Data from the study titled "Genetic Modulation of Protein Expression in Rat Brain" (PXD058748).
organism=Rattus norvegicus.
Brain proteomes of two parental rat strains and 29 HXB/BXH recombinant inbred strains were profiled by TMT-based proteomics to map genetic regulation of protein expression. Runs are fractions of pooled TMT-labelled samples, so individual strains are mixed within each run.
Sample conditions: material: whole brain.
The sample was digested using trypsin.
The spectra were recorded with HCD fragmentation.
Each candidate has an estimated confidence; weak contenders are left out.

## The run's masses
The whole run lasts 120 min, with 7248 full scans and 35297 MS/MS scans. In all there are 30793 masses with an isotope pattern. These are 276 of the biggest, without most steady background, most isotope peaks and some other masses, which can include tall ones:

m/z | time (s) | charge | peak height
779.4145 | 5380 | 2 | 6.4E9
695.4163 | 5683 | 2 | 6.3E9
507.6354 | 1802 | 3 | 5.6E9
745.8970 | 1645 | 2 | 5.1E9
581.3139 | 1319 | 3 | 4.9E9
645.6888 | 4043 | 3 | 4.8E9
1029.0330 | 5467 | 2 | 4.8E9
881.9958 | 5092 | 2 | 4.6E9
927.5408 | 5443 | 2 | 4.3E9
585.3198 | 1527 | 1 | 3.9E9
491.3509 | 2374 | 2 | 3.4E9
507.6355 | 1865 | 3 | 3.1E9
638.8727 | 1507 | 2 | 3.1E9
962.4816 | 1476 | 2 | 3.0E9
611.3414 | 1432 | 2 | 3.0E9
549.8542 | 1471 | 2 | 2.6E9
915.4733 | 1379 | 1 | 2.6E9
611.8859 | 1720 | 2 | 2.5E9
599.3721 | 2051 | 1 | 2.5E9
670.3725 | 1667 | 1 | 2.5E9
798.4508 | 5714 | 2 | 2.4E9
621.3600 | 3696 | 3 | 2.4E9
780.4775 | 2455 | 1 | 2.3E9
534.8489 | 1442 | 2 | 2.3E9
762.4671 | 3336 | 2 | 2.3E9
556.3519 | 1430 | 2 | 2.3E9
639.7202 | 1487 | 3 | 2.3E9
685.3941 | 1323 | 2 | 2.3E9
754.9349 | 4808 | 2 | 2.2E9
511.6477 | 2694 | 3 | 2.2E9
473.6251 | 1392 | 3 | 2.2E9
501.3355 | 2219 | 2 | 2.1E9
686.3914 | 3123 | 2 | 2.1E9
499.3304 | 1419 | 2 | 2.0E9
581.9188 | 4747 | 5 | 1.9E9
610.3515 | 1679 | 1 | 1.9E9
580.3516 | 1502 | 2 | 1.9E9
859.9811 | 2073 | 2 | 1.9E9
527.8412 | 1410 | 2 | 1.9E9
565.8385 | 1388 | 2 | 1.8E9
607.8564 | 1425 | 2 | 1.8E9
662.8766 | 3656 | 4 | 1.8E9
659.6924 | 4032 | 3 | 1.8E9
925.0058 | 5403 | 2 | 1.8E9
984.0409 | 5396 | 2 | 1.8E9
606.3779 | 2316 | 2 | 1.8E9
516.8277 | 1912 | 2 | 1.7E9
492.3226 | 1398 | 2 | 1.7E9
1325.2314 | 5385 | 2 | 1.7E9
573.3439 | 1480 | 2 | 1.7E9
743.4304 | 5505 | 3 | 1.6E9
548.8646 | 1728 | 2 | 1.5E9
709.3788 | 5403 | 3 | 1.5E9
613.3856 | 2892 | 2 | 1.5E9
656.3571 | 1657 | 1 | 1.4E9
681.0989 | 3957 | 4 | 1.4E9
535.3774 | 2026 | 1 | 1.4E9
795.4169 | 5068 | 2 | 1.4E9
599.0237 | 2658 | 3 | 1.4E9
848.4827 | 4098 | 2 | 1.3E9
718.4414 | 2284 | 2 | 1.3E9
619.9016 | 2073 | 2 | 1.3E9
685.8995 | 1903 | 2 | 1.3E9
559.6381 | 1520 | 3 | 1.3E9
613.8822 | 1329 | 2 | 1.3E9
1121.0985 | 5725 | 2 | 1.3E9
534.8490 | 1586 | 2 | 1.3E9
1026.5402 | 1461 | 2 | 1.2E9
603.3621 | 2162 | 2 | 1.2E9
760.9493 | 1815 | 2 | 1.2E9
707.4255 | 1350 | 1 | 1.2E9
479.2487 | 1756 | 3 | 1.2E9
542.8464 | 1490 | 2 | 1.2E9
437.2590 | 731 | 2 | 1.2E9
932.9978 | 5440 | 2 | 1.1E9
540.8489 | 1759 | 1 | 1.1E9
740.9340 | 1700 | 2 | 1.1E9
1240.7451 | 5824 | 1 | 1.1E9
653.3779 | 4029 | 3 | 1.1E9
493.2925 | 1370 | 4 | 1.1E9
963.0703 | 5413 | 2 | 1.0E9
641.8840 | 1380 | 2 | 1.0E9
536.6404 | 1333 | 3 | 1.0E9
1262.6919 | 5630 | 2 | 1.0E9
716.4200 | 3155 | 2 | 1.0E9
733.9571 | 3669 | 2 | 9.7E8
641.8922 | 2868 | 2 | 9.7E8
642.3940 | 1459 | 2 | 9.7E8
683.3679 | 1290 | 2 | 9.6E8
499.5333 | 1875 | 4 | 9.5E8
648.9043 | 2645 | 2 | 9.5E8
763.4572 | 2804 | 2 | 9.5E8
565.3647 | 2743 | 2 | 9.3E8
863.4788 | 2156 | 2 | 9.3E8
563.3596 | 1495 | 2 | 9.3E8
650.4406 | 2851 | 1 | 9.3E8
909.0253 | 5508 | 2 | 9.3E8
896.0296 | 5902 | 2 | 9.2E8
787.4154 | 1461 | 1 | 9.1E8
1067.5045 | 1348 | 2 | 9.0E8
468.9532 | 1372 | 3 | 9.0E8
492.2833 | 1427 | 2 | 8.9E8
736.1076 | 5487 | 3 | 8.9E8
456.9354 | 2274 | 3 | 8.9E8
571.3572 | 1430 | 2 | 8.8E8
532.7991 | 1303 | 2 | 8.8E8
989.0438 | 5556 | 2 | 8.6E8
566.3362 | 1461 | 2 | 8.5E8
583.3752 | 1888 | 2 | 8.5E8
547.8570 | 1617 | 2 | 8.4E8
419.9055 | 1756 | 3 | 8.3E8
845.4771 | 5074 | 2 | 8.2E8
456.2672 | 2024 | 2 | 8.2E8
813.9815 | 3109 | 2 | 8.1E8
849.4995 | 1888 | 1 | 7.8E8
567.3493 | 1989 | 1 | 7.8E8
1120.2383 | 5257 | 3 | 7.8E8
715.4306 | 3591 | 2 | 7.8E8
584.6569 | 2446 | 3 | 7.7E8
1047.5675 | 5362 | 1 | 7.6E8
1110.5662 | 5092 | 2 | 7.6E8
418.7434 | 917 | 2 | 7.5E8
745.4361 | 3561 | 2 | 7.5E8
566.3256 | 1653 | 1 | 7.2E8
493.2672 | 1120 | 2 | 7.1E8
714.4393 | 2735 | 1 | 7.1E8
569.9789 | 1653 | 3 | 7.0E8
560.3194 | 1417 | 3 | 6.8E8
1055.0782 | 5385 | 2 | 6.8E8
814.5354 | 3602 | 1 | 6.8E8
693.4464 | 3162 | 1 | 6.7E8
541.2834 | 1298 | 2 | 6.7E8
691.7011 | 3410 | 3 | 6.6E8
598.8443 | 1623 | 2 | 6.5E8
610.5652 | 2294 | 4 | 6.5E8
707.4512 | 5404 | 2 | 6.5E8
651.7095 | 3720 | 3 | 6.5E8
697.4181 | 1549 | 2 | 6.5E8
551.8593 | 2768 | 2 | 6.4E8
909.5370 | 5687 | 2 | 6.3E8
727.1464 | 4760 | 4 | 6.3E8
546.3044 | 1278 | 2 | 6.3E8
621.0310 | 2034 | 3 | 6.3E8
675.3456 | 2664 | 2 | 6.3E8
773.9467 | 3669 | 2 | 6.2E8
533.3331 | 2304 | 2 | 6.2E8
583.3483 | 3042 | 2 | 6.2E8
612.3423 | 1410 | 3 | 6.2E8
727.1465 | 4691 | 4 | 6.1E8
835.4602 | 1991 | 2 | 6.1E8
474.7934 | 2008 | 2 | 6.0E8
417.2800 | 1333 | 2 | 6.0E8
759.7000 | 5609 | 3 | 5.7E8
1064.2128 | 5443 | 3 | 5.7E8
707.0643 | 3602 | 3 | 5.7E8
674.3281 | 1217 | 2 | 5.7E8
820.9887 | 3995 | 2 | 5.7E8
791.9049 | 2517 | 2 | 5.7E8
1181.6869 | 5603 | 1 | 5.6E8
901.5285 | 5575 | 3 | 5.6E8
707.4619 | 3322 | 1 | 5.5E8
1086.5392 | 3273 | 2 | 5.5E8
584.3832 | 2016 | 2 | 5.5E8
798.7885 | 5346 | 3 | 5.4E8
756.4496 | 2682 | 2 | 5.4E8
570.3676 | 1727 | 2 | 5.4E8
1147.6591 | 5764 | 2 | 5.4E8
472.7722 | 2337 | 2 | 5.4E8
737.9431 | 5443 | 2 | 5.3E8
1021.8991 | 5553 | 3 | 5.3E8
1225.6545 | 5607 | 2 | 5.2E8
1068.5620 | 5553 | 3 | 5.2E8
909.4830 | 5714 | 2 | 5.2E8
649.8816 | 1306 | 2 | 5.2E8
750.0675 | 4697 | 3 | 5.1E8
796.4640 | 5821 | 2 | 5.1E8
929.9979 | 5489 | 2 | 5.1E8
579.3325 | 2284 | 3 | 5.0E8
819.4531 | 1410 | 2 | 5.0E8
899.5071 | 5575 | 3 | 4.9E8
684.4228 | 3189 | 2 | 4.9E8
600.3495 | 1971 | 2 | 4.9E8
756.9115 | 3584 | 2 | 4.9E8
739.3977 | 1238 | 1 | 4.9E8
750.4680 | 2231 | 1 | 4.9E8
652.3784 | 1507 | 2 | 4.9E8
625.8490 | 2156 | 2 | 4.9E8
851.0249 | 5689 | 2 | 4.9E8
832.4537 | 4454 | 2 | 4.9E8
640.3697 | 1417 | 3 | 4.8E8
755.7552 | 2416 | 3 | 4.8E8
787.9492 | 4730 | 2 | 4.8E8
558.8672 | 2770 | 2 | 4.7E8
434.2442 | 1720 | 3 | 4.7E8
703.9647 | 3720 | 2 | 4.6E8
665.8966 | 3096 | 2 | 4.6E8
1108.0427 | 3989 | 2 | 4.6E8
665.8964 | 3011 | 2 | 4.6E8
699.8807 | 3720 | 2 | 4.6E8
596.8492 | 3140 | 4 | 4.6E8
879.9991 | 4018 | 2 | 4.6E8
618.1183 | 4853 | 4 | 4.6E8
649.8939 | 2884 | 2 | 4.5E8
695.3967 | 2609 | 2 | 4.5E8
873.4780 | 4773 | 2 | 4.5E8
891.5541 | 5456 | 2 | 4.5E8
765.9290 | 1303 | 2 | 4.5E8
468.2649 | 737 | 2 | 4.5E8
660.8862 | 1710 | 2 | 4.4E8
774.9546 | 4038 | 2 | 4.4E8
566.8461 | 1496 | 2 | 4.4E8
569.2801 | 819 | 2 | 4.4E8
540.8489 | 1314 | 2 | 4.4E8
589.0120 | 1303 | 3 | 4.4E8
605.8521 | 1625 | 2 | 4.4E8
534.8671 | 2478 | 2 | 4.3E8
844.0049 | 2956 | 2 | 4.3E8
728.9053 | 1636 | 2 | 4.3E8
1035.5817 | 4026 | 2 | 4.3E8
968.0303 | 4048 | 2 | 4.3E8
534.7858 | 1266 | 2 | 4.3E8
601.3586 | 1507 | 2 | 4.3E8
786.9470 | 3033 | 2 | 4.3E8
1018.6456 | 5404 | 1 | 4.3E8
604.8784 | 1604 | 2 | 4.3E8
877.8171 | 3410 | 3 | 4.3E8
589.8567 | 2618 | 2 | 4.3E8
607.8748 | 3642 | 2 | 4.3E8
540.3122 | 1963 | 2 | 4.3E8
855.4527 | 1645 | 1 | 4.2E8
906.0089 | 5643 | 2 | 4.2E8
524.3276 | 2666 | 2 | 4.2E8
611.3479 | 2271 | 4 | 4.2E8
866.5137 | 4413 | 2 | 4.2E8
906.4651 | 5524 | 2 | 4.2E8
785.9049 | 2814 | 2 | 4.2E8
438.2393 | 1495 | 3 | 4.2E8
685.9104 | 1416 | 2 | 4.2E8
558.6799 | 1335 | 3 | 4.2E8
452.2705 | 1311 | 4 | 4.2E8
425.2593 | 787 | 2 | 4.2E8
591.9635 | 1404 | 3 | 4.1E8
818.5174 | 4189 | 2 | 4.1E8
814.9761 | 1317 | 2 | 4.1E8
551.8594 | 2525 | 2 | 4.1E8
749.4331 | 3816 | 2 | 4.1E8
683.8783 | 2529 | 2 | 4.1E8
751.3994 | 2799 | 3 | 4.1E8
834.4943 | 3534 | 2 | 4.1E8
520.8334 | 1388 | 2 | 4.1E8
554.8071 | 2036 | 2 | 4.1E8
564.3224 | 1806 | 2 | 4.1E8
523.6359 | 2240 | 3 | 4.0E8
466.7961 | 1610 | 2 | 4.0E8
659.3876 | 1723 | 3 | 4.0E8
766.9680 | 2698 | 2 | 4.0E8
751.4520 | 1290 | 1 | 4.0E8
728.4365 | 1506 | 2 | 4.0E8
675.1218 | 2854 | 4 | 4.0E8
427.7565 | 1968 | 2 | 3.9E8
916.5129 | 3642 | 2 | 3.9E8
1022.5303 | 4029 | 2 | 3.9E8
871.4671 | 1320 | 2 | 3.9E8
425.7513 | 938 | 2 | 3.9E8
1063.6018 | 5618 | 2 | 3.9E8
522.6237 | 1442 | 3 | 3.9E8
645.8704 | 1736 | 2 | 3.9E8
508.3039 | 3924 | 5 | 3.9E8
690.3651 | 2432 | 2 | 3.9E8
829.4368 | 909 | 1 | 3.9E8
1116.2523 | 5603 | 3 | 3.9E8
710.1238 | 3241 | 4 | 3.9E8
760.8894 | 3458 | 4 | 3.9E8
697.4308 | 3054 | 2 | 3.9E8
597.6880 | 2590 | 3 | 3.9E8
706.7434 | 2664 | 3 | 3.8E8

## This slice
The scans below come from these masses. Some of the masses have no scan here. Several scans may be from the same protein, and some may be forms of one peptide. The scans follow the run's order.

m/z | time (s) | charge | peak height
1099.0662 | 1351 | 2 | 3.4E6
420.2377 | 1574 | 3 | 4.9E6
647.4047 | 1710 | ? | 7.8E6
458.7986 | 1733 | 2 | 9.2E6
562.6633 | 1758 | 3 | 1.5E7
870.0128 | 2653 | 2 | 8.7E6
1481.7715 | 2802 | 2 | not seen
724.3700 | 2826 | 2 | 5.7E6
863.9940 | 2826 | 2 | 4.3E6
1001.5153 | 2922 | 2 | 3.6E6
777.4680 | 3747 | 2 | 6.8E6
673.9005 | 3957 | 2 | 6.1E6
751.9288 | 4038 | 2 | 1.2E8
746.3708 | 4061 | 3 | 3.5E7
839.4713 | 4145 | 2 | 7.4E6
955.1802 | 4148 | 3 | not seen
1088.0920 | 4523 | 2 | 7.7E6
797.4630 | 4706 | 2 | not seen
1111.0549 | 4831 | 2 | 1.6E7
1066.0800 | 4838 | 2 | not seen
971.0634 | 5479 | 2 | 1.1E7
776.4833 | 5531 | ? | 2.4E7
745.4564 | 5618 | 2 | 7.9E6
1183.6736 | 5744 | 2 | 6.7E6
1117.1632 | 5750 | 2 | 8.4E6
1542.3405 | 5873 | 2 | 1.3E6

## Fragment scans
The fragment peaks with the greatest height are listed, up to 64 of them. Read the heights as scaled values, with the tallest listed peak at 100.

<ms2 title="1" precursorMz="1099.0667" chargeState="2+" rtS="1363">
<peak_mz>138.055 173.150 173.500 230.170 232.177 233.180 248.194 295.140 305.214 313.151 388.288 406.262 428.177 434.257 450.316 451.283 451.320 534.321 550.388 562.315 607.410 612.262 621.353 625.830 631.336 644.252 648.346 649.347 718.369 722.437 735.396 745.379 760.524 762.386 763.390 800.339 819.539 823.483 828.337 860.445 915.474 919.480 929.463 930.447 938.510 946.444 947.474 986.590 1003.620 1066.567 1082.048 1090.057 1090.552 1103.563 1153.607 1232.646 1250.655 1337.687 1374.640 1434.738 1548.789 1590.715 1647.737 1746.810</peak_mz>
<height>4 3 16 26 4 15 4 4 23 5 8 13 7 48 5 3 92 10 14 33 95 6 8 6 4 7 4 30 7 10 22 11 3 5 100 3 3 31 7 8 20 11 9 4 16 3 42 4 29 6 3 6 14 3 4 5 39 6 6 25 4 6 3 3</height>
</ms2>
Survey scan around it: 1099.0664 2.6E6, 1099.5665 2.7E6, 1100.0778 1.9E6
Assignments: {"y1": 451.320, "y2": 550.388, "y3": 607.410, "y4": 722.437, "y5": 823.483, "y6": 938.510, "y7": 1066.567, "y8": 1153.607, "y9": 1250.655, "y9²⁺": 625.830, "y10": 1337.687, "y11": 1434.738, "y12": 1548.789, "b1": 434.257, "b2": 562.315, "b3": 649.347, "b4": 763.390, "b5": 860.445, "b6": 947.474, "b10": 1374.640, "b12": 1590.715, "b13": 1647.737, "b14": 1746.810, "y9-H2O": 1232.646, "b3-H2O": 631.336, "b4-H2O": 745.379, "b6-H2O": 929.463, "b6-NH3": 930.447, "a1": 406.262, "a2": 534.321, "a3": 621.353, "a4": 735.396, "a6": 919.480, "p-H2O²⁺": 1090.057, "p-NH3²⁺": 1090.552, "internal PSQ-H2O": 295.140, "internal PSQ": 313.151, "internal PSQD": 428.177, "internal PSPSQD": 612.262, "internal PSQDTD": 644.252, "intact tag": 305.214}
Assignment: (tmtpro)-EQSNPSPSQDTDGVK(tmtpro) (firm)
From: Signal-induced proliferation-associated 1 like 3 (Sipa1l3, F1LYG2)

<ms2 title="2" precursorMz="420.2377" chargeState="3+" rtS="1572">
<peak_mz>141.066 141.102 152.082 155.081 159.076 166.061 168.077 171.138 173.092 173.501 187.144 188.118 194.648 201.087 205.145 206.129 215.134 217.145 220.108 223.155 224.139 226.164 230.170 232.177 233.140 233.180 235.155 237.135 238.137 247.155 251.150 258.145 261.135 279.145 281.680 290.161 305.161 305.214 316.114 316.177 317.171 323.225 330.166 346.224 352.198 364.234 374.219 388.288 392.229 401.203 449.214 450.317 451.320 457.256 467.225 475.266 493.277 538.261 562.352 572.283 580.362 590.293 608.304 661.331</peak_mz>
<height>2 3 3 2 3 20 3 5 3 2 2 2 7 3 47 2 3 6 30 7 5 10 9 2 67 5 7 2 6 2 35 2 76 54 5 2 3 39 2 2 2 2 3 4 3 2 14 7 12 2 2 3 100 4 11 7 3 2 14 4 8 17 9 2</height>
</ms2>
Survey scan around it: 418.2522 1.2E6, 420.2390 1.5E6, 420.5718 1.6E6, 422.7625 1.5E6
Assignments: {"y1": 451.320, "y1²⁺": 226.164, "y2": 580.362, "b2": 279.145, "b3": 392.229, "b4": 493.277, "b5": 608.304, "y2-H2O": 562.352, "y2-H2O²⁺": 281.680, "b2-H2O": 261.135, "b3-H2O": 374.219, "b4-H2O": 475.266, "b4-H2O²⁺": 238.137, "b5-H2O": 590.293, "b6-H2O": 661.331, "a2": 251.150, "a3": 364.234, "internal AE-CO": 173.092, "internal AE": 201.087, "internal DAE": 316.114, "internal LTD": 330.166, "internal HLT": 352.198, "internal LTDA": 401.203, "internal HLTD": 467.225, "intact tag": 305.214}
Assignment: (ac)-VHLTDAEK(tmtpro) (firm)
From: Hemoglobin subunit beta-2 (P11517) (or a close relative)

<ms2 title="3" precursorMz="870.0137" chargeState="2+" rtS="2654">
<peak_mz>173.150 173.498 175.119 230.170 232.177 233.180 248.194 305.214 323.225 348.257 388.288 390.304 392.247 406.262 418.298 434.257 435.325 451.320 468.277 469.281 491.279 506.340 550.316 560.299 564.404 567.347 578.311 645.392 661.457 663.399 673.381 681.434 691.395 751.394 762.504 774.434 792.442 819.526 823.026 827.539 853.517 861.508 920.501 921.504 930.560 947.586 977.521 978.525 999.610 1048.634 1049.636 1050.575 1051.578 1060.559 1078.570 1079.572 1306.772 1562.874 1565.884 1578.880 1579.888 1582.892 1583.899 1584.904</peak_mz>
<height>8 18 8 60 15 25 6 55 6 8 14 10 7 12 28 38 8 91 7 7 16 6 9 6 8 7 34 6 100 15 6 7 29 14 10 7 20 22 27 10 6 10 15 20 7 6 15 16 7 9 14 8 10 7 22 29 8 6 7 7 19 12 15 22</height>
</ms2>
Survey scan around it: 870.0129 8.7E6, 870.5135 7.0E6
Assignments: {"y1": 451.320, "y2": 564.404, "y3": 661.457, "y4": 762.504, "y5": 819.526, "y6": 947.586, "y7": 1048.634, "b1": 434.257, "b2": 491.279, "b3": 578.311, "b4": 691.395, "b5": 792.442, "b6": 920.501, "b7": 977.521, "b8": 1078.570, "y6-NH3": 930.560, "b3-H2O": 560.299, "b4-H2O": 673.381, "b5-H2O": 774.434, "b8-H2O": 1060.559, "a1": 406.262, "a3": 550.316, "a4": 663.399, "a8": 1050.575, "p-NH3²⁺": 861.508, "intact tag": 305.214, "b7 M+1": 978.525, "a8 M+1": 1051.578, "b8 M+1": 1079.572}
Assignment: (tmtpro)-EGSITQGTPLK(tmtpro) (firm)
From: Nuclear receptor co-repressor 2 (Ncor2, A0A0G2JU91)

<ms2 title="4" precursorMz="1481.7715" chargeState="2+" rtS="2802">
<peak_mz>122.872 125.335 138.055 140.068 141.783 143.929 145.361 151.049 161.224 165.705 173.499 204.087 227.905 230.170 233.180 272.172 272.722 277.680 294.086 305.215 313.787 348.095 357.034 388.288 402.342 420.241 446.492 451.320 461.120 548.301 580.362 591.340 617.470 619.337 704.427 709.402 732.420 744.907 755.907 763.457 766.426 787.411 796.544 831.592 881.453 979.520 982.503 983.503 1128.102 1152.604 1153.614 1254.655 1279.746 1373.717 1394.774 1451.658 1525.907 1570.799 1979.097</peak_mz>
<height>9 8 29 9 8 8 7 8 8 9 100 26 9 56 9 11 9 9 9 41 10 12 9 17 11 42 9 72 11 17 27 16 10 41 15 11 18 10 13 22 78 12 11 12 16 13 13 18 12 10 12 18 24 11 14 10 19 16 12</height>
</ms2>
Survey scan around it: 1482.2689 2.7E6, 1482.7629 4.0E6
Assignments: {"y1": 451.320, "y2": 580.362, "y3": 709.402, "y4": 766.426, "y5": 881.453, "y6": 982.503, "y8": 1152.604, "b1": 420.241, "b2": 548.301, "b3": 619.337, "b4": 732.420, "b6": 1279.746, "b7": 1394.774, "a3": 591.340, "a4": 704.427, "intact tag": 305.215, "y8 M+1": 1153.614}
Assignment: (tmtpro)-DQALK(tmtpro)DDDAETGLTDGEEK(tmtpro) (firm)
From: Synaptotagmin-1 (Syt1, P21707)

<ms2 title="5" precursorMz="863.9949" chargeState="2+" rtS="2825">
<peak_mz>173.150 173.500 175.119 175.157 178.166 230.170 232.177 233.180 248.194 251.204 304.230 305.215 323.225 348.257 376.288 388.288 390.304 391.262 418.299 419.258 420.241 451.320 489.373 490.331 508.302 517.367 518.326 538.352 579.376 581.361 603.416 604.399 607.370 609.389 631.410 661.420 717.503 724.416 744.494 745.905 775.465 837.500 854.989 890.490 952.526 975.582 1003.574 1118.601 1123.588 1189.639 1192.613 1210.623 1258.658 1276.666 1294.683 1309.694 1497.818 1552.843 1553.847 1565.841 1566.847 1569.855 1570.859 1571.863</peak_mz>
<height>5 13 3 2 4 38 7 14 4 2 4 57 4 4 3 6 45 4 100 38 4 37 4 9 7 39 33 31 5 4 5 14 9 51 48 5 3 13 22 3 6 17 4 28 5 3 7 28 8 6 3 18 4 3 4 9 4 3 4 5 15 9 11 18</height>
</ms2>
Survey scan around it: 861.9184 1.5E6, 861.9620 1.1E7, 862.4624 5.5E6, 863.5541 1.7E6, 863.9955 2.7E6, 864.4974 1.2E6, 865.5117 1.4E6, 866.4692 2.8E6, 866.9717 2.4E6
Assignments: {"y1": 451.320, "y2": 538.352, "y3": 609.389, "y4": 724.416, "y5": 837.500, "y5²⁺": 419.258, "y6": 952.526, "y8": 1123.588, "y9": 1210.623, "y10": 1309.694, "b1": 418.299, "b2": 517.367, "b3": 604.399, "b4": 661.420, "b5": 775.465, "b6": 890.490, "b7": 1003.574, "b8": 1118.601, "b9": 1189.639, "b10": 1276.666, "y9-H2O": 1192.613, "b10-H2O": 1258.658, "a1": 390.304, "a2": 489.373, "a7": 975.582, "p-H2O²⁺": 854.989, "intact tag": 305.215}
Assignment: (tmtpro)-IVSGNDLDASK(tmtpro) (firm)
From: Protein unc-13 homolog C (Unc13c, Q62770)

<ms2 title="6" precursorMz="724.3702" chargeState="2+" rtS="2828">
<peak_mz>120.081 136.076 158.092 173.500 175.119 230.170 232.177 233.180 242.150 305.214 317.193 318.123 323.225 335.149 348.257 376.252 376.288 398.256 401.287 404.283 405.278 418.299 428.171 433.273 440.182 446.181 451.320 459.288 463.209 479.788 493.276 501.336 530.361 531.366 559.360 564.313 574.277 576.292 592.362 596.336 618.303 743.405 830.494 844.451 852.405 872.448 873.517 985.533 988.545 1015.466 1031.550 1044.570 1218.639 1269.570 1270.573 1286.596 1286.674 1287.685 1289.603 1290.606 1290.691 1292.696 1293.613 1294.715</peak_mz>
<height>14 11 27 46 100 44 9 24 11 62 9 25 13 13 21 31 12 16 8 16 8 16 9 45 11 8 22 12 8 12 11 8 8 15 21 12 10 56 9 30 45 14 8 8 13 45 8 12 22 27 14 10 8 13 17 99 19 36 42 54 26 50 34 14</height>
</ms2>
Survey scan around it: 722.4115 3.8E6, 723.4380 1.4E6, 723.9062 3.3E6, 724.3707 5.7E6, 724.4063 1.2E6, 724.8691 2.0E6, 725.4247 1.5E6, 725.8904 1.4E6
Assignments: {"y1": 175.119, "y2": 335.149, "y3": 463.209, "y4": 576.292, "y6": 852.405, "y7": 1015.466, "b1": 433.273, "b2": 596.336, "b3": 743.405, "b4": 872.448, "b5": 985.533, "y1-NH3": 158.092, "y2-NH3": 318.123, "y3-NH3": 446.181, "a1": 405.278, "a4": 844.451, "internal YFE": 440.182, "Imm-F": 120.081, "Imm-Y": 136.076, "intact tag": 305.214}
Assignment: (tmtpro)-QYFELQC(cam)R (firm)
From: Isoform 2 of Serine/threonine-protein kinase TAO2 (Taok2, Q9JLS3-2) (or a close relative)

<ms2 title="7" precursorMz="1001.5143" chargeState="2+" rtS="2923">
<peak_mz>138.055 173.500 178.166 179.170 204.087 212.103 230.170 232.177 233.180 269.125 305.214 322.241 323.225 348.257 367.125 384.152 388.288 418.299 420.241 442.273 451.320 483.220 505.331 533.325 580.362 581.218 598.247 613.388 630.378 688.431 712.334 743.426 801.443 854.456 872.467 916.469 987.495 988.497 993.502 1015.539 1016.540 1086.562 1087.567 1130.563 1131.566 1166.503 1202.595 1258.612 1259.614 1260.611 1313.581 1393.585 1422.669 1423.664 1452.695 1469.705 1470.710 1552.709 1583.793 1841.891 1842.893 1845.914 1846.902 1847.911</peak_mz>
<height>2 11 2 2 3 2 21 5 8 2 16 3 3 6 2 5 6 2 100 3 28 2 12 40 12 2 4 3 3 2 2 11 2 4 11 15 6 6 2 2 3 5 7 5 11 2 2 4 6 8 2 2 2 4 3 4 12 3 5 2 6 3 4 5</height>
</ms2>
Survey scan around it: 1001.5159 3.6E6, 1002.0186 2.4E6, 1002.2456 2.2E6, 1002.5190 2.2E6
Assignments: {"y1": 451.320, "y2": 580.362, "y3": 743.426, "y4": 872.467, "y5": 987.495, "y6": 1086.562, "y8": 1258.612, "y10": 1469.705, "b1": 420.241, "b2": 533.325, "b3": 630.378, "b5": 801.443, "b6": 916.469, "b7": 1015.539, "b8": 1130.563, "b9": 1259.614, "b10": 1422.669, "y4-H2O": 854.456, "a2": 505.331, "internal PN": 212.103, "internal PNG": 269.125, "internal PNGD": 384.152, "internal PNGDV": 483.220, "internal PNGDVD": 598.247, "intact tag": 305.214, "y5 M+1": 988.497, "b7 M+1": 1016.540, "b9 M+1": 1260.611}
Assignment: (tmtpro)-DLPNGDVDEYEK(tmtpro) (firm)
From: RNA helicase (Ddx50, D3ZG48)

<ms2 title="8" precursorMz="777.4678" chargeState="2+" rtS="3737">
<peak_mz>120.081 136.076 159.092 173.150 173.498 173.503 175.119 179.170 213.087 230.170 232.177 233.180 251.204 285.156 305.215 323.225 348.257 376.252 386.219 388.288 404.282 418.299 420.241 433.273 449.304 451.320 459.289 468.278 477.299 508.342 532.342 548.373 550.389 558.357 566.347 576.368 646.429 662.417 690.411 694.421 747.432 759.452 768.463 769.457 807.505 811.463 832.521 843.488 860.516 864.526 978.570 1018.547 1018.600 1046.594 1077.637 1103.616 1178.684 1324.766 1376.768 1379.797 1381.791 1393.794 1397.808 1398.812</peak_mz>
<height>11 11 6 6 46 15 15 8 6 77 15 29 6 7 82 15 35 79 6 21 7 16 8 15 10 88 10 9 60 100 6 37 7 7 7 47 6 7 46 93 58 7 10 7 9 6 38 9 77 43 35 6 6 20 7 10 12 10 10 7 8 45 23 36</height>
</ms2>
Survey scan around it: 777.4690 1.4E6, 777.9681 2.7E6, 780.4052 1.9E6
Assignments: {"y1": 451.320, "y2": 508.342, "y3": 694.421, "y4": 807.505, "y5": 864.526, "y6": 978.570, "y7": 1077.637, "y8": 1178.684, "b1": 376.252, "b2": 477.299, "b3": 576.368, "b4": 690.411, "b5": 747.432, "b6": 860.516, "b7": 1046.594, "b8": 1103.616, "b2-H2O": 459.289, "b3-H2O": 558.357, "b6-NH3": 843.488, "a1": 348.257, "a2": 449.304, "a3": 548.373, "a4": 662.417, "a6": 832.521, "a7": 1018.600, "p-H2O²⁺": 768.463, "internal NGL": 285.156, "Imm-W": 159.092, "intact tag": 305.215}
Assignment: (tmtpro)-ATVNGLWGK(tmtpro) (firm)
From: a variant or close relative of Hemoglobin subunit beta-2 (P11517)

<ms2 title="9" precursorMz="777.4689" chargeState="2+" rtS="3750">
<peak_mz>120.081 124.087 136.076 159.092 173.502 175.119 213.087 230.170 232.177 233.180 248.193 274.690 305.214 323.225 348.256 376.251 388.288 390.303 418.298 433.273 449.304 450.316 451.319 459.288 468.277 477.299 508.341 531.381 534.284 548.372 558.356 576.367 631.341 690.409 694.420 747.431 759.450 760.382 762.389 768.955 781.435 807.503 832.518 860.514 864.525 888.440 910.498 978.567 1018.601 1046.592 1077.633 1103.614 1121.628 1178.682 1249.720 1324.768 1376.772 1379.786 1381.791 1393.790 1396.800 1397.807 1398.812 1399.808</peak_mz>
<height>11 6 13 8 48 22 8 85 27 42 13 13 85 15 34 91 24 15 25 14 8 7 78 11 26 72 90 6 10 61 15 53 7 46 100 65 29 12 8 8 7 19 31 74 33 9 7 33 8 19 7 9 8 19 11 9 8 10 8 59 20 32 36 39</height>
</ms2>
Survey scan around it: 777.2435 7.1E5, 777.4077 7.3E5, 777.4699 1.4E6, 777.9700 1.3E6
Same precursor as scan 8 and at about the same time. Shared peaks include scan 8's y1, y2, y3, y4, y5, y6, y7 and y8.
Assignments: {"y1": 451.319, "y2": 508.341, "y3": 694.420, "y4": 807.503, "y5": 864.525, "y6": 978.567, "y7": 1077.633, "y8": 1178.682, "b1": 376.251, "b2": 477.299, "b3": 576.367, "b4": 690.409, "b5": 747.431, "b6": 860.514, "b7": 1046.592, "b8": 1103.614, "b2-H2O": 459.288, "b3-H2O": 558.356, "a1": 348.256, "a2": 449.304, "a3": 548.372, "a6": 832.518, "a7": 1018.601, "p-NH3²⁺": 768.955, "Imm-W": 159.092, "intact tag": 305.214}
Assignment: (tmtpro)-ATVNGLWGK(tmtpro) (firm)
From: a variant or close relative of Hemoglobin subunit beta-2 (P11517)

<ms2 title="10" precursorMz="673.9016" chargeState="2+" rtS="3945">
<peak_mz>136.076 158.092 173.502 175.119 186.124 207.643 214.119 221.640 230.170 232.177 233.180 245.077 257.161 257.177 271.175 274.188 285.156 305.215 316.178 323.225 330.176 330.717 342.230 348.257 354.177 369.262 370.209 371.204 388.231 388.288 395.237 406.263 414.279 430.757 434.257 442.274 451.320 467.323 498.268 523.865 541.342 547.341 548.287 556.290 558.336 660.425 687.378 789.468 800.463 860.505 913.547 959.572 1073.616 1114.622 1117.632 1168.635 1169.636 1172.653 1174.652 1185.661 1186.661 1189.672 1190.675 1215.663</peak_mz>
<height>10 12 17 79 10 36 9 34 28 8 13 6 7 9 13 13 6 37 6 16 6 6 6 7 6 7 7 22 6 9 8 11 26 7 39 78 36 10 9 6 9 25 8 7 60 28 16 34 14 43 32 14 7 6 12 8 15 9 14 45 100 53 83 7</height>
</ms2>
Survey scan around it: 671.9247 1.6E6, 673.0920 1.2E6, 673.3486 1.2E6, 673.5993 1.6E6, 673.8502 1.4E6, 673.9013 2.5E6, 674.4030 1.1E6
Assignments: {"y1": 175.119, "y2": 274.188, "y3": 388.231, "y5": 558.336, "y6": 687.378, "y7": 800.463, "y8": 913.547, "b1": 434.257, "b2": 547.341, "b3": 660.425, "b4": 789.468, "b5": 860.505, "b6": 959.572, "b7": 1073.616, "y1-NH3": 158.092, "y2-NH3": 257.161, "y3-NH3": 371.204, "a1": 406.263, "internal AVN": 285.156, "intact tag": 305.215}
Assignment: (tmtpro)-ELLEAVNVR (firm)
From: PML nuclear body scaffold (Pml, F1M589)

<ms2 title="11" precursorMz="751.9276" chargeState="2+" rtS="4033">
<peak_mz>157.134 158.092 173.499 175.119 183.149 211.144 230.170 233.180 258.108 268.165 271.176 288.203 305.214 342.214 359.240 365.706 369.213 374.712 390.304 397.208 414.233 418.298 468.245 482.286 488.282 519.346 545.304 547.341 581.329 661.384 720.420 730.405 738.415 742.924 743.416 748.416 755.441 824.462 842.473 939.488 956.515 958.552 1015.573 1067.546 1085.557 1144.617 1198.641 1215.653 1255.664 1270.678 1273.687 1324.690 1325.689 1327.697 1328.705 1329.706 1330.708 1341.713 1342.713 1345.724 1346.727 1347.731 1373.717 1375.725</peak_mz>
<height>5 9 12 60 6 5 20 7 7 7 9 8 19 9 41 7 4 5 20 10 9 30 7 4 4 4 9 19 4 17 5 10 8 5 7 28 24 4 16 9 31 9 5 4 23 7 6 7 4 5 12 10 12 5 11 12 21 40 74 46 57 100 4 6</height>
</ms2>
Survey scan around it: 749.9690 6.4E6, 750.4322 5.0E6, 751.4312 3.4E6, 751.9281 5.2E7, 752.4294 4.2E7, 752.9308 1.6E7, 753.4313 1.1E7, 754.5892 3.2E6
Assignments: {"y1": 175.119, "y2": 288.203, "y3": 359.240, "y4": 488.282, "y5": 545.304, "y7": 755.441, "y8": 842.473, "y9": 956.515, "y10": 1085.557, "b1": 418.298, "b2": 547.341, "b3": 661.384, "b4": 748.416, "b6": 958.552, "b7": 1015.573, "b8": 1144.617, "b9": 1215.653, "y1-NH3": 158.092, "y2-NH3": 271.176, "y3-NH3": 342.214, "y7-NH3": 738.415, "y8-H2O": 824.462, "y9-NH3": 939.488, "y10-H2O": 1067.546, "b4-H2O": 730.405, "a1": 390.304, "a2": 519.346, "a4": 720.420, "p-H2O²⁺": 742.924, "p-NH3²⁺": 743.416, "internal PL-CO": 183.149, "internal PL": 211.144, "internal GEA": 258.108, "internal PLG": 268.165, "internal PLGE": 397.208, "internal PLGEA": 468.245, "internal PLGEAL": 581.329, "intact tag": 305.214}
Assignment: (tmtpro)-LENSPLGEALR (firm)
From: OCIA domain-containing protein 1 (Ociad1, Q5XIG4)

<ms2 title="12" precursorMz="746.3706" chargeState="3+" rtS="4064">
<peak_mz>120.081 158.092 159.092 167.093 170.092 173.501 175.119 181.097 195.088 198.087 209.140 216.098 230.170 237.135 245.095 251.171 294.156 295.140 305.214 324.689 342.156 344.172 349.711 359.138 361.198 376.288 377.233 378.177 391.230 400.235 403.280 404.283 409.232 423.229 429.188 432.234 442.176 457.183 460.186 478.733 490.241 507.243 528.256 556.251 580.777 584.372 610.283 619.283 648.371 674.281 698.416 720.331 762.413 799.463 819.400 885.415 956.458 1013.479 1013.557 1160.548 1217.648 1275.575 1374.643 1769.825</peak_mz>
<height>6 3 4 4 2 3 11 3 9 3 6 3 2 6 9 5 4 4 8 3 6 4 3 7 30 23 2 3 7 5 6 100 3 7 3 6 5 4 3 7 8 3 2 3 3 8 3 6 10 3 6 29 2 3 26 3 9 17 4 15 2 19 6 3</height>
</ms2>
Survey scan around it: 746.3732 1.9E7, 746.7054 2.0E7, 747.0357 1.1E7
Assignments: {"y1": 175.119, "y2": 361.198, "y3": 490.241, "y4": 619.283, "y5": 720.331, "y6": 819.400, "y7": 956.458, "y7²⁺": 478.733, "y8": 1013.479, "y8²⁺": 507.243, "y9": 1160.548, "y9²⁺": 580.777, "y10": 1275.575, "y11": 1374.643, "b1": 404.283, "b3": 648.371, "b4": 762.413, "y1-NH3": 158.092, "y2-NH3": 344.172, "y15-CH4SO": 1769.825, "b3-CH4SO": 584.372, "b4-CH4SO": 698.416, "b5-CH4SO": 799.463, "b7-CH4SO": 1013.557, "b9-CH4SO": 1217.648, "a1": 376.288, "internal GH-CO": 167.093, "internal GH": 195.088, "internal NT-H2O": 198.087, "internal HV-CO": 209.140, "internal NT": 216.098, "internal HV": 237.135, "internal PM(ox)": 245.095, "internal GHV": 294.156, "internal FGH": 342.156, "internal PM(ox)N": 359.138, "internal DFGH": 457.183, "internal PM(ox)NT": 460.186, "internal PM(ox)NTVD": 674.281, "Imm-F": 120.081, "Imm-W": 159.092, "intact tag": 305.214}
Assignment: (tmtpro)-VPM(ox)NTVDFGHVTEEWR (firm)
From: Synaptotagmin-1 (Syt1, P21707)

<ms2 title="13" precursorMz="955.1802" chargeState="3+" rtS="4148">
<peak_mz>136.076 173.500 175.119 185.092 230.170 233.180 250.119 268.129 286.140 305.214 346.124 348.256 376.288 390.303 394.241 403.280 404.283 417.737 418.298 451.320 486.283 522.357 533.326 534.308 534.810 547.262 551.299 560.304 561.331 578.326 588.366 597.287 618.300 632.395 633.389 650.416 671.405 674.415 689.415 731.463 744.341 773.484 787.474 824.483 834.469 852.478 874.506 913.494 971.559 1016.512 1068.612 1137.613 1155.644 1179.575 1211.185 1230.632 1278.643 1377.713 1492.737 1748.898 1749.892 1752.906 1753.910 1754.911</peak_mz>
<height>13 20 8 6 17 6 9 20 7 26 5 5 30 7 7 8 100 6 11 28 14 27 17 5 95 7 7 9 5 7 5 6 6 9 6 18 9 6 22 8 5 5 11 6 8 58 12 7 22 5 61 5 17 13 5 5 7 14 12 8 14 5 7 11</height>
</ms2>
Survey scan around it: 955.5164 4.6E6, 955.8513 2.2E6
Assignments: {"y1": 451.320, "y2": 522.357, "y3": 650.416, "y4": 787.474, "y4²⁺": 394.241, "y5": 874.506, "y6": 971.559, "y6²⁺": 486.283, "y7": 1068.612, "y7²⁺": 534.810, "y8": 1155.644, "y8²⁺": 578.326, "y20²⁺": 1230.632, "b1": 404.283, "b3": 588.366, "b4": 689.415, "b5": 852.478, "b8": 1137.613, "y3-NH3": 633.389, "b4-H2O": 671.405, "b5-H2O": 834.469, "a1": 376.288, "a5": 824.483, "internal PS": 185.092, "internal PST-H2O": 268.129, "internal PST": 286.140, "internal SEE": 346.124, "internal PPSHQ": 547.262, "internal PPSHQA": 618.300, "Imm-Y": 136.076, "intact tag": 305.214}
Assignment: (tmtpro)-VPSTYPSTLSEELSPPSHQAK(tmtpro) (firm)
From: Nuclear mitotic apparatus protein 1 (Numa1, F1LW91)

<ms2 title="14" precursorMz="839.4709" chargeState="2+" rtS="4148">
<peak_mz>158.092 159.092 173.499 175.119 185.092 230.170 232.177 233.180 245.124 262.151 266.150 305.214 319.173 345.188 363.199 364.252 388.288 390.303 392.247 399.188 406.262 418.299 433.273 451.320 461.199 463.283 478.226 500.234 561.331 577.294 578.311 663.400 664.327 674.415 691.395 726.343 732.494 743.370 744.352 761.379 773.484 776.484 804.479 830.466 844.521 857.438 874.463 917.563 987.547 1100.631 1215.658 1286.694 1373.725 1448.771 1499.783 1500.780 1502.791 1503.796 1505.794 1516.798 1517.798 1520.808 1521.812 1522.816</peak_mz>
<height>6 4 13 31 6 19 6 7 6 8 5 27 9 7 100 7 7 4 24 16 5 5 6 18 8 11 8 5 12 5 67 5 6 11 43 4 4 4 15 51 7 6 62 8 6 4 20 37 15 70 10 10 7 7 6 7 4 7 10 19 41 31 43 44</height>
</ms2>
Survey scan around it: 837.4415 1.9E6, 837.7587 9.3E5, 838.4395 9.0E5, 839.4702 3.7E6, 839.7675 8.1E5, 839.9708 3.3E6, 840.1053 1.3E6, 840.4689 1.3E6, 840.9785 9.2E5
Assignments: {"y1": 175.119, "y2": 262.151, "y3": 363.199, "y4": 478.226, "y5": 577.294, "y6": 664.327, "y7": 761.379, "y8": 874.463, "y9": 987.547, "y10": 1100.631, "y11": 1215.658, "y12": 1286.694, "b1": 392.247, "b2": 463.283, "b3": 578.311, "b4": 691.395, "b5": 804.479, "b6": 917.563, "y1-NH3": 158.092, "y2-NH3": 245.124, "y3-H2O": 345.188, "y4-NH3": 461.199, "y7-H2O": 743.370, "y7-NH3": 744.352, "y8-NH3": 857.438, "a1": 364.252, "a4": 663.400, "a5": 776.484, "p-H2O²⁺": 830.466, "internal PS": 185.092, "internal PSVD": 399.188, "internal PSVDT": 500.234, "intact tag": 305.214}
Assignment: (tmtpro)-SADLLLPSVDTSR (firm)
From: Ankyrin repeat and sterile alpha motif domain containing 1A (Anks1a, A0A8I6AJG9)

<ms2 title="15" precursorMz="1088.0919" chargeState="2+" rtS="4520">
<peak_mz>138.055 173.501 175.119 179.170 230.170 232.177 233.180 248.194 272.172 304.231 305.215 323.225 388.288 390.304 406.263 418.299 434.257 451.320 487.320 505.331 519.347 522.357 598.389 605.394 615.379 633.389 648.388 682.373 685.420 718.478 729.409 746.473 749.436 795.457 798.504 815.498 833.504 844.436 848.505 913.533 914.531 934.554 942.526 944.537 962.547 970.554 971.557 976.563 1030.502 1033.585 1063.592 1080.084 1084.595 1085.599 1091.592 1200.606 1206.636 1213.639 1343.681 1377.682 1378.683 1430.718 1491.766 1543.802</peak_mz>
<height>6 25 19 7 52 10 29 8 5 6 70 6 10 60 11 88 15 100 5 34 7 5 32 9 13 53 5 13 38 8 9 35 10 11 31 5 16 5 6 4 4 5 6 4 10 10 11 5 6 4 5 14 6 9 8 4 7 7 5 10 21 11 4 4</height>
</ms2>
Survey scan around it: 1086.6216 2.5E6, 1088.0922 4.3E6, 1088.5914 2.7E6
Assignments: {"y1": 451.320, "y2": 598.389, "y3": 685.420, "y4": 798.504, "y5": 913.533, "y6": 970.554, "y7": 1084.595, "y8": 1213.639, "b1": 418.299, "b2": 505.331, "b3": 633.389, "b4": 746.473, "b5": 833.504, "b6": 962.547, "b7": 1091.592, "b10": 1377.682, "b2-H2O": 487.320, "b3-H2O": 615.379, "b5-H2O": 815.498, "b6-H2O": 944.537, "a1": 390.304, "a3": 605.394, "a4": 718.478, "a6": 934.554, "a7": 1063.592, "intact tag": 305.215, "y5 M+1": 914.531, "y6 M+1": 971.557}
Assignment: (tmtpro)-ISQLSEENGDLSFK(tmtpro) (firm)
From: Nuclear mitotic apparatus protein 1 (Numa1, F1LW91)

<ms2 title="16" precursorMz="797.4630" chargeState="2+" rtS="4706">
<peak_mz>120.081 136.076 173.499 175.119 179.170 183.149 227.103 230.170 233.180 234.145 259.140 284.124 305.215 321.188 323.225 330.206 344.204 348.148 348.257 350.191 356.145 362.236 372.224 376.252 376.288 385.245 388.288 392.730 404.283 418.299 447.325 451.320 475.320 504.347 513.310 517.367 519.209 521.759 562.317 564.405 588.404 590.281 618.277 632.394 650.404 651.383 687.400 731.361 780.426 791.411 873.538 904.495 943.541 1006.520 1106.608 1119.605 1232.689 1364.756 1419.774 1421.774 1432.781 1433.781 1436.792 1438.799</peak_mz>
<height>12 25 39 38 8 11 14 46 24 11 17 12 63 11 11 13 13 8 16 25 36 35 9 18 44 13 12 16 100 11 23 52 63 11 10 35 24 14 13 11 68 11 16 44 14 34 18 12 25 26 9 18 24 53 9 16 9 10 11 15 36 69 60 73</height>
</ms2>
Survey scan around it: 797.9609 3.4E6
Assignments: {"y1": 175.119, "y5": 651.383, "y6": 780.426, "y8": 1006.520, "y9": 1119.605, "y10": 1232.689, "b1": 362.236, "b2": 475.320, "b3": 588.404, "b6": 943.541, "b7": 1106.608, "y2-NH3": 259.140, "y3-NH3": 372.224, "a2": 447.325, "internal PEE": 356.145, "internal PEEY": 519.209, "internal PEEYV": 618.277, "internal PEEYVL": 731.361, "Imm-Y": 136.076, "intact tag": 305.215}
Assignment: (tmtpro)-GIIPEEYVLTR (firm)
From: ATP-sensitive inward rectifier potassium channel 11 (Kcnj11, P70673)

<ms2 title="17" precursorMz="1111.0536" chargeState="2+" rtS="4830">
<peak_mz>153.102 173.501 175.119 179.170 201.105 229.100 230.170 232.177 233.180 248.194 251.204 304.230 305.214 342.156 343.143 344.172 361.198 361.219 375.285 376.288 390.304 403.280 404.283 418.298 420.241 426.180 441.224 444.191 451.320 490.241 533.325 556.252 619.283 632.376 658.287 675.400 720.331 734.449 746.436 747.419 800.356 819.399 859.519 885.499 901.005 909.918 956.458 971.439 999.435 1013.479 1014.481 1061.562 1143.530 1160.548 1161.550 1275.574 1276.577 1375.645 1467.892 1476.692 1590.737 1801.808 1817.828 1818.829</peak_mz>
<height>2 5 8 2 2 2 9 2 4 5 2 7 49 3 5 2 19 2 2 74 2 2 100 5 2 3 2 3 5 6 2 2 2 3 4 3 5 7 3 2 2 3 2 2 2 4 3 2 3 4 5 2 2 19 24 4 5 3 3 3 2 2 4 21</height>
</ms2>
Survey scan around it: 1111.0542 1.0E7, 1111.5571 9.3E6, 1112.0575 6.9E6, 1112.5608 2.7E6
Compared with scan 12, this peptide measures about 16.00 Da lighter. Shared peaks include scan 12's y3, y4, y5, y6, y7, y8, y9 and y10. Moved by the same mass: scan 12's b3 to 632.376.
Assignments: {"y1": 175.119, "y2": 361.198, "y3": 490.241, "y4": 619.283, "y5": 720.331, "y6": 819.399, "y7": 956.458, "y8": 1013.479, "y9": 1160.548, "y10": 1275.574, "y15": 1817.828, "b1": 404.283, "b3": 632.376, "b7": 1061.562, "y2-NH3": 344.172, "y9-NH3": 1143.530, "a1": 376.288, "internal PM-CO": 201.105, "internal PM": 229.100, "internal FGH": 342.156, "internal PMN": 343.143, "internal FGHV": 441.224, "internal PMNT": 444.191, "internal PMNTVD": 658.287, "intact tag": 305.214, "y8 M+1": 1014.481, "y9 M+1": 1161.550, "y10 M+1": 1276.577}
Assignment: (tmtpro)-VPMNTVDFGHVTEEWR (firm)
From: Synaptotagmin-1 (Syt1, P21707)

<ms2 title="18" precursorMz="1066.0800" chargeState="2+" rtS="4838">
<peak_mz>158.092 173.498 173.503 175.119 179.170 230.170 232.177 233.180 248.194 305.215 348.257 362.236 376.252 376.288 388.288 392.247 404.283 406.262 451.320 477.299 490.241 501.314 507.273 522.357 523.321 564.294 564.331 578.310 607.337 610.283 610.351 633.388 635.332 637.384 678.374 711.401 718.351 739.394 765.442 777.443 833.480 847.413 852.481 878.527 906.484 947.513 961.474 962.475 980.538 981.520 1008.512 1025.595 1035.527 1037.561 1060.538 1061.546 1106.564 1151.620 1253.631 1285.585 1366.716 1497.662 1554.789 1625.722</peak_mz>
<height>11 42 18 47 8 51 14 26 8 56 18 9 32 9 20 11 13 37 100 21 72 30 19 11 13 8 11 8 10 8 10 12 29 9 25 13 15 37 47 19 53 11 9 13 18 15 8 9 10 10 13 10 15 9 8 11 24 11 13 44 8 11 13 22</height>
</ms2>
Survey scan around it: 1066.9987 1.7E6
Assignments: {"y1": 451.320, "y3": 637.384, "y4": 765.442, "y6": 981.520, "y8": 1151.620, "b1": 376.252, "b2": 523.321, "b3": 610.351, "b4": 739.394, "b5": 852.481, "b6": 980.538, "b7": 1037.561, "b10": 1366.716, "a1": 348.257, "a4": 711.401, "intact tag": 305.215}
Assignment: (tmtpro)-AFSEIQGLTDQADK(tmtpro) (firm)
From: MAX gene-associated protein (Mga, A0A8I6AGZ4)

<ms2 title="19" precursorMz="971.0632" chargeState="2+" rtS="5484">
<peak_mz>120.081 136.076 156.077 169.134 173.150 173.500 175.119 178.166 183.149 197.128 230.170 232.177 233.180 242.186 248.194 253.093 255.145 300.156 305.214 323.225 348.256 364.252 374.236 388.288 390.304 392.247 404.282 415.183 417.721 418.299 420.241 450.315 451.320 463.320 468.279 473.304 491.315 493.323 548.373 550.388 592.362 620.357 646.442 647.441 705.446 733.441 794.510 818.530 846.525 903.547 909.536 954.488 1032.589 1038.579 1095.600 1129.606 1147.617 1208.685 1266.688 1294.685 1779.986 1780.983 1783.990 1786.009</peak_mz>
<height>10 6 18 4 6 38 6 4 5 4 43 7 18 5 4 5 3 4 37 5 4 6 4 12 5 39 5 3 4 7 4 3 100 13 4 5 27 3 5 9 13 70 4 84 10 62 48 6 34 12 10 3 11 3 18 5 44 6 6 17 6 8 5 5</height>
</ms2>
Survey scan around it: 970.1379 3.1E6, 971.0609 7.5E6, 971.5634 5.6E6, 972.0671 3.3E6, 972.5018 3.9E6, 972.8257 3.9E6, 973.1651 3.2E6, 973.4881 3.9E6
Assignments: {"y1": 451.320, "y2": 550.388, "y3": 647.441, "y4": 794.510, "y5": 909.536, "y6": 1038.579, "y7": 1095.600, "y8": 1208.685, "b1": 392.247, "b2": 491.315, "b3": 620.357, "b4": 733.441, "b5": 846.525, "b6": 903.547, "b7": 1032.589, "b8": 1147.617, "b9": 1294.685, "b2-H2O": 473.304, "b8-H2O": 1129.606, "a1": 364.252, "a2": 463.320, "a3": 592.362, "a4": 705.446, "a5": 818.530, "a9": 1266.688, "internal PV-CO": 169.134, "internal PV": 197.128, "internal LGE": 300.156, "internal LGED": 415.183, "Imm-F": 120.081, "intact tag": 305.214}
Assignment: (tmtpro)-SVELLGEDFPVK(tmtpro) (firm)
From: Focadhesin (Focad, F1LU27)

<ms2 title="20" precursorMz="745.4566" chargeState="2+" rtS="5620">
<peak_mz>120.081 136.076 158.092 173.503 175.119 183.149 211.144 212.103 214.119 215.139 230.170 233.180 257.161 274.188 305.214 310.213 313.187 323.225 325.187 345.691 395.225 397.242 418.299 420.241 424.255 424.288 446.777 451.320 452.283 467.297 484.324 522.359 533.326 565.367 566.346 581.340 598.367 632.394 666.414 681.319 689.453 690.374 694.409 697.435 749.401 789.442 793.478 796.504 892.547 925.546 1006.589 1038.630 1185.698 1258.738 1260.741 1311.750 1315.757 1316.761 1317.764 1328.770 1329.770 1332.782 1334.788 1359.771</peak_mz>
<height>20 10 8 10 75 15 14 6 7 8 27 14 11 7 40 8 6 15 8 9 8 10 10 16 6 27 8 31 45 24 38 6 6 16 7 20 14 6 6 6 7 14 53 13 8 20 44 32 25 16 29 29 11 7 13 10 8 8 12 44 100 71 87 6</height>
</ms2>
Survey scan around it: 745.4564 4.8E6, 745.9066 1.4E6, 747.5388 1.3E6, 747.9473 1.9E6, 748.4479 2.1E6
Assignments: {"y1": 175.119, "y2": 274.188, "y4": 484.324, "y5": 598.367, "y6": 697.435, "y7": 796.504, "y8": 925.546, "y9": 1038.630, "b1": 452.283, "b2": 565.367, "b3": 694.409, "b4": 793.478, "b5": 892.547, "b6": 1006.589, "y1-NH3": 158.092, "y2-NH3": 257.161, "y4-NH3": 467.297, "y5-NH3": 581.340, "a1": 424.288, "a3": 666.414, "internal PL-CO": 183.149, "internal PL": 211.144, "internal NP": 212.103, "internal VN": 214.119, "internal PLV": 310.213, "internal VVN": 313.187, "internal NPL": 325.187, "internal VNPL": 424.255, "Imm-F": 120.081, "intact tag": 305.214}
Assignment: (tmtpro)-FLEVVNPLVR (firm)
From: Microtubule-actin crosslinking factor 1 (Macf1, M9MMM9)

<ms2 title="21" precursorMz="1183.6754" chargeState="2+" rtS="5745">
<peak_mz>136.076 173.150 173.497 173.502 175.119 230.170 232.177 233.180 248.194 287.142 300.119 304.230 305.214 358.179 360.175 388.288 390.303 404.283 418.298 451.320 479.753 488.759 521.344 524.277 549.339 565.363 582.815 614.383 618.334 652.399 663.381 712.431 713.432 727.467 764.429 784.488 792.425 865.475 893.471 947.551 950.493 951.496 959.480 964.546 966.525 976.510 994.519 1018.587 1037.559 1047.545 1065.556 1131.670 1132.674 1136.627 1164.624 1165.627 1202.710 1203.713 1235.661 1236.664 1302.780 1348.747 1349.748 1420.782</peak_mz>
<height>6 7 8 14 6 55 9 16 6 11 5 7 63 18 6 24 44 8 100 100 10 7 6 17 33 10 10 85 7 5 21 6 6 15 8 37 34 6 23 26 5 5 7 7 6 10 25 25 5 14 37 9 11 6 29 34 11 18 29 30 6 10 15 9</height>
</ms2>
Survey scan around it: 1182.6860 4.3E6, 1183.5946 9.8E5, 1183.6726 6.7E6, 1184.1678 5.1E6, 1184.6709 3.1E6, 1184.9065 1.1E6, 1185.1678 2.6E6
Assignments: {"y1": 451.320, "y2": 614.383, "y3": 727.467, "y4": 784.488, "y5": 947.551, "y6": 1018.587, "y7": 1131.670, "y8": 1202.710, "b1": 418.298, "b2": 549.339, "b3": 663.381, "b4": 792.425, "b5": 893.471, "b6": 994.519, "b7": 1065.556, "b8": 1164.624, "b9": 1235.661, "b10": 1348.747, "b6-H2O": 976.510, "b7-H2O": 1047.545, "a1": 390.303, "a2": 521.344, "a4": 764.429, "a5": 865.475, "a6": 966.525, "a7": 1037.559, "a8": 1136.627, "Imm-Y": 136.076, "intact tag": 305.214, "y7 M+1": 1132.674, "b8 M+1": 1165.627, "b9 M+1": 1236.664, "b10 M+1": 1349.748}
Assignment: (tmtpro)-LMNETTAVALAYGIYK(tmtpro) (good)
From: Heat shock 70 kDa protein 4 (Hspa4, O88600)

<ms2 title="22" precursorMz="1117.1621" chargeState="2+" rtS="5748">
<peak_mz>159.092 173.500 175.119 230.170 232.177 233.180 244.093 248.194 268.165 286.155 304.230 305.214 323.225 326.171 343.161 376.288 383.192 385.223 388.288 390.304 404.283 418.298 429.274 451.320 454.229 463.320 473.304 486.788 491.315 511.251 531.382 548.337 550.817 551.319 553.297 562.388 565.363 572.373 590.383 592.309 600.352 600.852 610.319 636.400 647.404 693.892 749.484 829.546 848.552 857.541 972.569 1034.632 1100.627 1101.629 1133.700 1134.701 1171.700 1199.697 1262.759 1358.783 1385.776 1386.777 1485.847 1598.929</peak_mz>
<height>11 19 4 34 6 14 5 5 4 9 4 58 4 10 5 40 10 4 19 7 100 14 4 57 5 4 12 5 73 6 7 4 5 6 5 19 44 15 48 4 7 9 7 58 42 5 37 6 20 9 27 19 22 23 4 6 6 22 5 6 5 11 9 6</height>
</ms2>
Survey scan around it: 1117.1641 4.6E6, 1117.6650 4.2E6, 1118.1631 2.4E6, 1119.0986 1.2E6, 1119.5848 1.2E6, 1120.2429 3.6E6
Assignments: {"y1": 451.320, "y2": 565.363, "y3": 636.400, "y4": 749.484, "y5": 848.552, "y6": 1034.632, "y7": 1133.700, "b1": 404.283, "b2": 491.315, "b3": 590.383, "b4": 647.404, "b6": 857.541, "b7": 972.569, "b8": 1100.627, "b9": 1199.697, "b10": 1385.776, "y2-NH3": 548.337, "y9-H2O": 1358.783, "b2-H2O": 473.304, "b3-H2O": 572.373, "a1": 376.288, "a2": 463.320, "a3": 562.388, "a6": 829.546, "a9": 1171.700, "internal DQ": 244.093, "internal GPL": 268.165, "internal VW": 286.155, "internal PLD": 326.171, "internal DQV": 343.161, "internal GPLD": 383.192, "internal VWV": 385.223, "internal PLDQ": 454.229, "internal PLDQV": 553.297, "Imm-W": 159.092, "intact tag": 305.214, "b8 M+1": 1101.629, "y7 M+1": 1134.701}
Assignment: (tmtpro)-VSVGPLDQVWVIANK(tmtpro) (firm)
From: Tectonin beta-propeller repeat-containing protein 1 (Tecpr1, Q3ZBA0)

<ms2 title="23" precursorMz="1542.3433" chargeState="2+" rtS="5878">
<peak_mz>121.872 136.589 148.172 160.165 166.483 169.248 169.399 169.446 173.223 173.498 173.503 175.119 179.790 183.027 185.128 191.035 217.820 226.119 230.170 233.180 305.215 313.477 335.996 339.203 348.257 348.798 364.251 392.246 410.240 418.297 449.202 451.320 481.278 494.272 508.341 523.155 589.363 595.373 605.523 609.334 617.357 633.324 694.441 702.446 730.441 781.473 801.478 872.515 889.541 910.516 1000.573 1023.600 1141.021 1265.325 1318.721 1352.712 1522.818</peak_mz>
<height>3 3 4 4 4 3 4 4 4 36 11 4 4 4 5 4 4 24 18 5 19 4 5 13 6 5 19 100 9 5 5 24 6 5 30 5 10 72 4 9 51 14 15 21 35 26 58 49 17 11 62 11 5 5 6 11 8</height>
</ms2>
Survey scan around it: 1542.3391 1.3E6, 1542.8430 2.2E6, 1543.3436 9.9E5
Assignments: {"y1": 451.320, "y2": 508.341, "y3": 595.373, "y4": 694.441, "y5": 781.473, "y6": 910.516, "y7": 1023.600, "y10": 1352.712, "y12": 1522.818, "b1": 392.246, "b3": 617.357, "b4": 730.441, "b5": 801.478, "b6": 872.515, "b7": 1000.573, "a1": 364.251, "a3": 589.363, "a4": 702.446, "internal LA": 185.128, "internal PQ": 226.119, "internal PQL": 339.203, "internal PQLA": 410.240, "internal PSTY": 449.202, "internal PQLAA": 481.278, "internal PQLAAQ": 609.334, "internal PSTYLA": 633.324, "intact tag": 305.215}
Assignment: (tmtpro)-SPQLAAQPSTYLAVAEELESVSGK(tmtpro) (firm)
From: Retinol dehydrogenase 13 (Rdh13, A0ABK0LU16)

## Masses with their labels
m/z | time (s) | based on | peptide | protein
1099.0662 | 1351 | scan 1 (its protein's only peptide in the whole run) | (tmtpro)-EQSNPSPSQDTDGVK(tmtpro) | Sipa1l3 (rests on one peptide)
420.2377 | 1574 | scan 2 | (ac)-VHLTDAEK(tmtpro) | Hemoglobin subunit beta-2 (P11517) (or a close relative)
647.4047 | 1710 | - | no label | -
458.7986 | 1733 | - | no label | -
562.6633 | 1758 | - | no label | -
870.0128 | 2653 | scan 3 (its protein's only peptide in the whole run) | (tmtpro)-EGSITQGTPLK(tmtpro) | Ncor2 (rests on one peptide)
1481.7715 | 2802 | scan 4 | (tmtpro)-DQALK(tmtpro)DDDAETGLTDGEEK(tmtpro) | Syt1
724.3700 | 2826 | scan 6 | (tmtpro)-QYFELQC(cam)R | Taok2 (or a close relative)
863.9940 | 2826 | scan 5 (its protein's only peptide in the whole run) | (tmtpro)-IVSGNDLDASK(tmtpro) | Unc13c (rests on one peptide)
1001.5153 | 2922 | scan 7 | (tmtpro)-DLPNGDVDEYEK(tmtpro) | Ddx50
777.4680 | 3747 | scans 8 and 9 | (tmtpro)-ATVNGLWGK(tmtpro) | a variant or close relative of Hemoglobin subunit beta-2 (P11517)
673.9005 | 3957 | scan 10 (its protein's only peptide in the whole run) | (tmtpro)-ELLEAVNVR | Pml (rests on one peptide)
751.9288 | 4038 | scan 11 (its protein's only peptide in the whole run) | (tmtpro)-LENSPLGEALR | Ociad1 (rests on one peptide)
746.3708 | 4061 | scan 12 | (tmtpro)-VPM(ox)NTVDFGHVTEEWR | Syt1
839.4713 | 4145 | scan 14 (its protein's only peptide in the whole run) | (tmtpro)-SADLLLPSVDTSR | Anks1a (rests on one peptide)
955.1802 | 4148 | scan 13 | (tmtpro)-VPSTYPSTLSEELSPPSHQAK(tmtpro) | Numa1
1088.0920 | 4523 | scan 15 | (tmtpro)-ISQLSEENGDLSFK(tmtpro) | Numa1
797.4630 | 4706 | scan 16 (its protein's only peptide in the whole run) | (tmtpro)-GIIPEEYVLTR | Kcnj11 (rests on one peptide)
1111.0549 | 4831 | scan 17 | (tmtpro)-VPMNTVDFGHVTEEWR | Syt1
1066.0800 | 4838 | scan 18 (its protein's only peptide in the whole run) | (tmtpro)-AFSEIQGLTDQADK(tmtpro) | Mga (rests on one peptide)
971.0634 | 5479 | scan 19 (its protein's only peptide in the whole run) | (tmtpro)-SVELLGEDFPVK(tmtpro) | Focad (rests on one peptide)
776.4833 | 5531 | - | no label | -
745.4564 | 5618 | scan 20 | (tmtpro)-FLEVVNPLVR | Macf1
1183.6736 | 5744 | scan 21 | (tmtpro)-LMNETTAVALAYGIYK(tmtpro) | Hspa4
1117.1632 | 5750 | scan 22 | (tmtpro)-VSVGPLDQVWVIANK(tmtpro) | Tecpr1
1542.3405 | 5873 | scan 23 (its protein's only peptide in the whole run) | (tmtpro)-SPQLAAQPSTYLAVAEELESVSGK(tmtpro) | Rdh13 (rests on one peptide)

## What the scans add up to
- Scans 2, 8 and 9: 2 peptides of Hemoglobin subunit beta-2 (P11517) or of its close relatives.
- Scans 4, 12 and 17: 2 peptides of Synaptotagmin-1 (Syt1, P21707). These scans cover residues 115-133 and 245-260 of its 421 residues.
- Scans 13 and 15: 2 peptides of Nuclear mitotic apparatus protein 1 (Numa1, F1LW91). These scans cover residues 154-174 and 311-324 of its 2106 residues.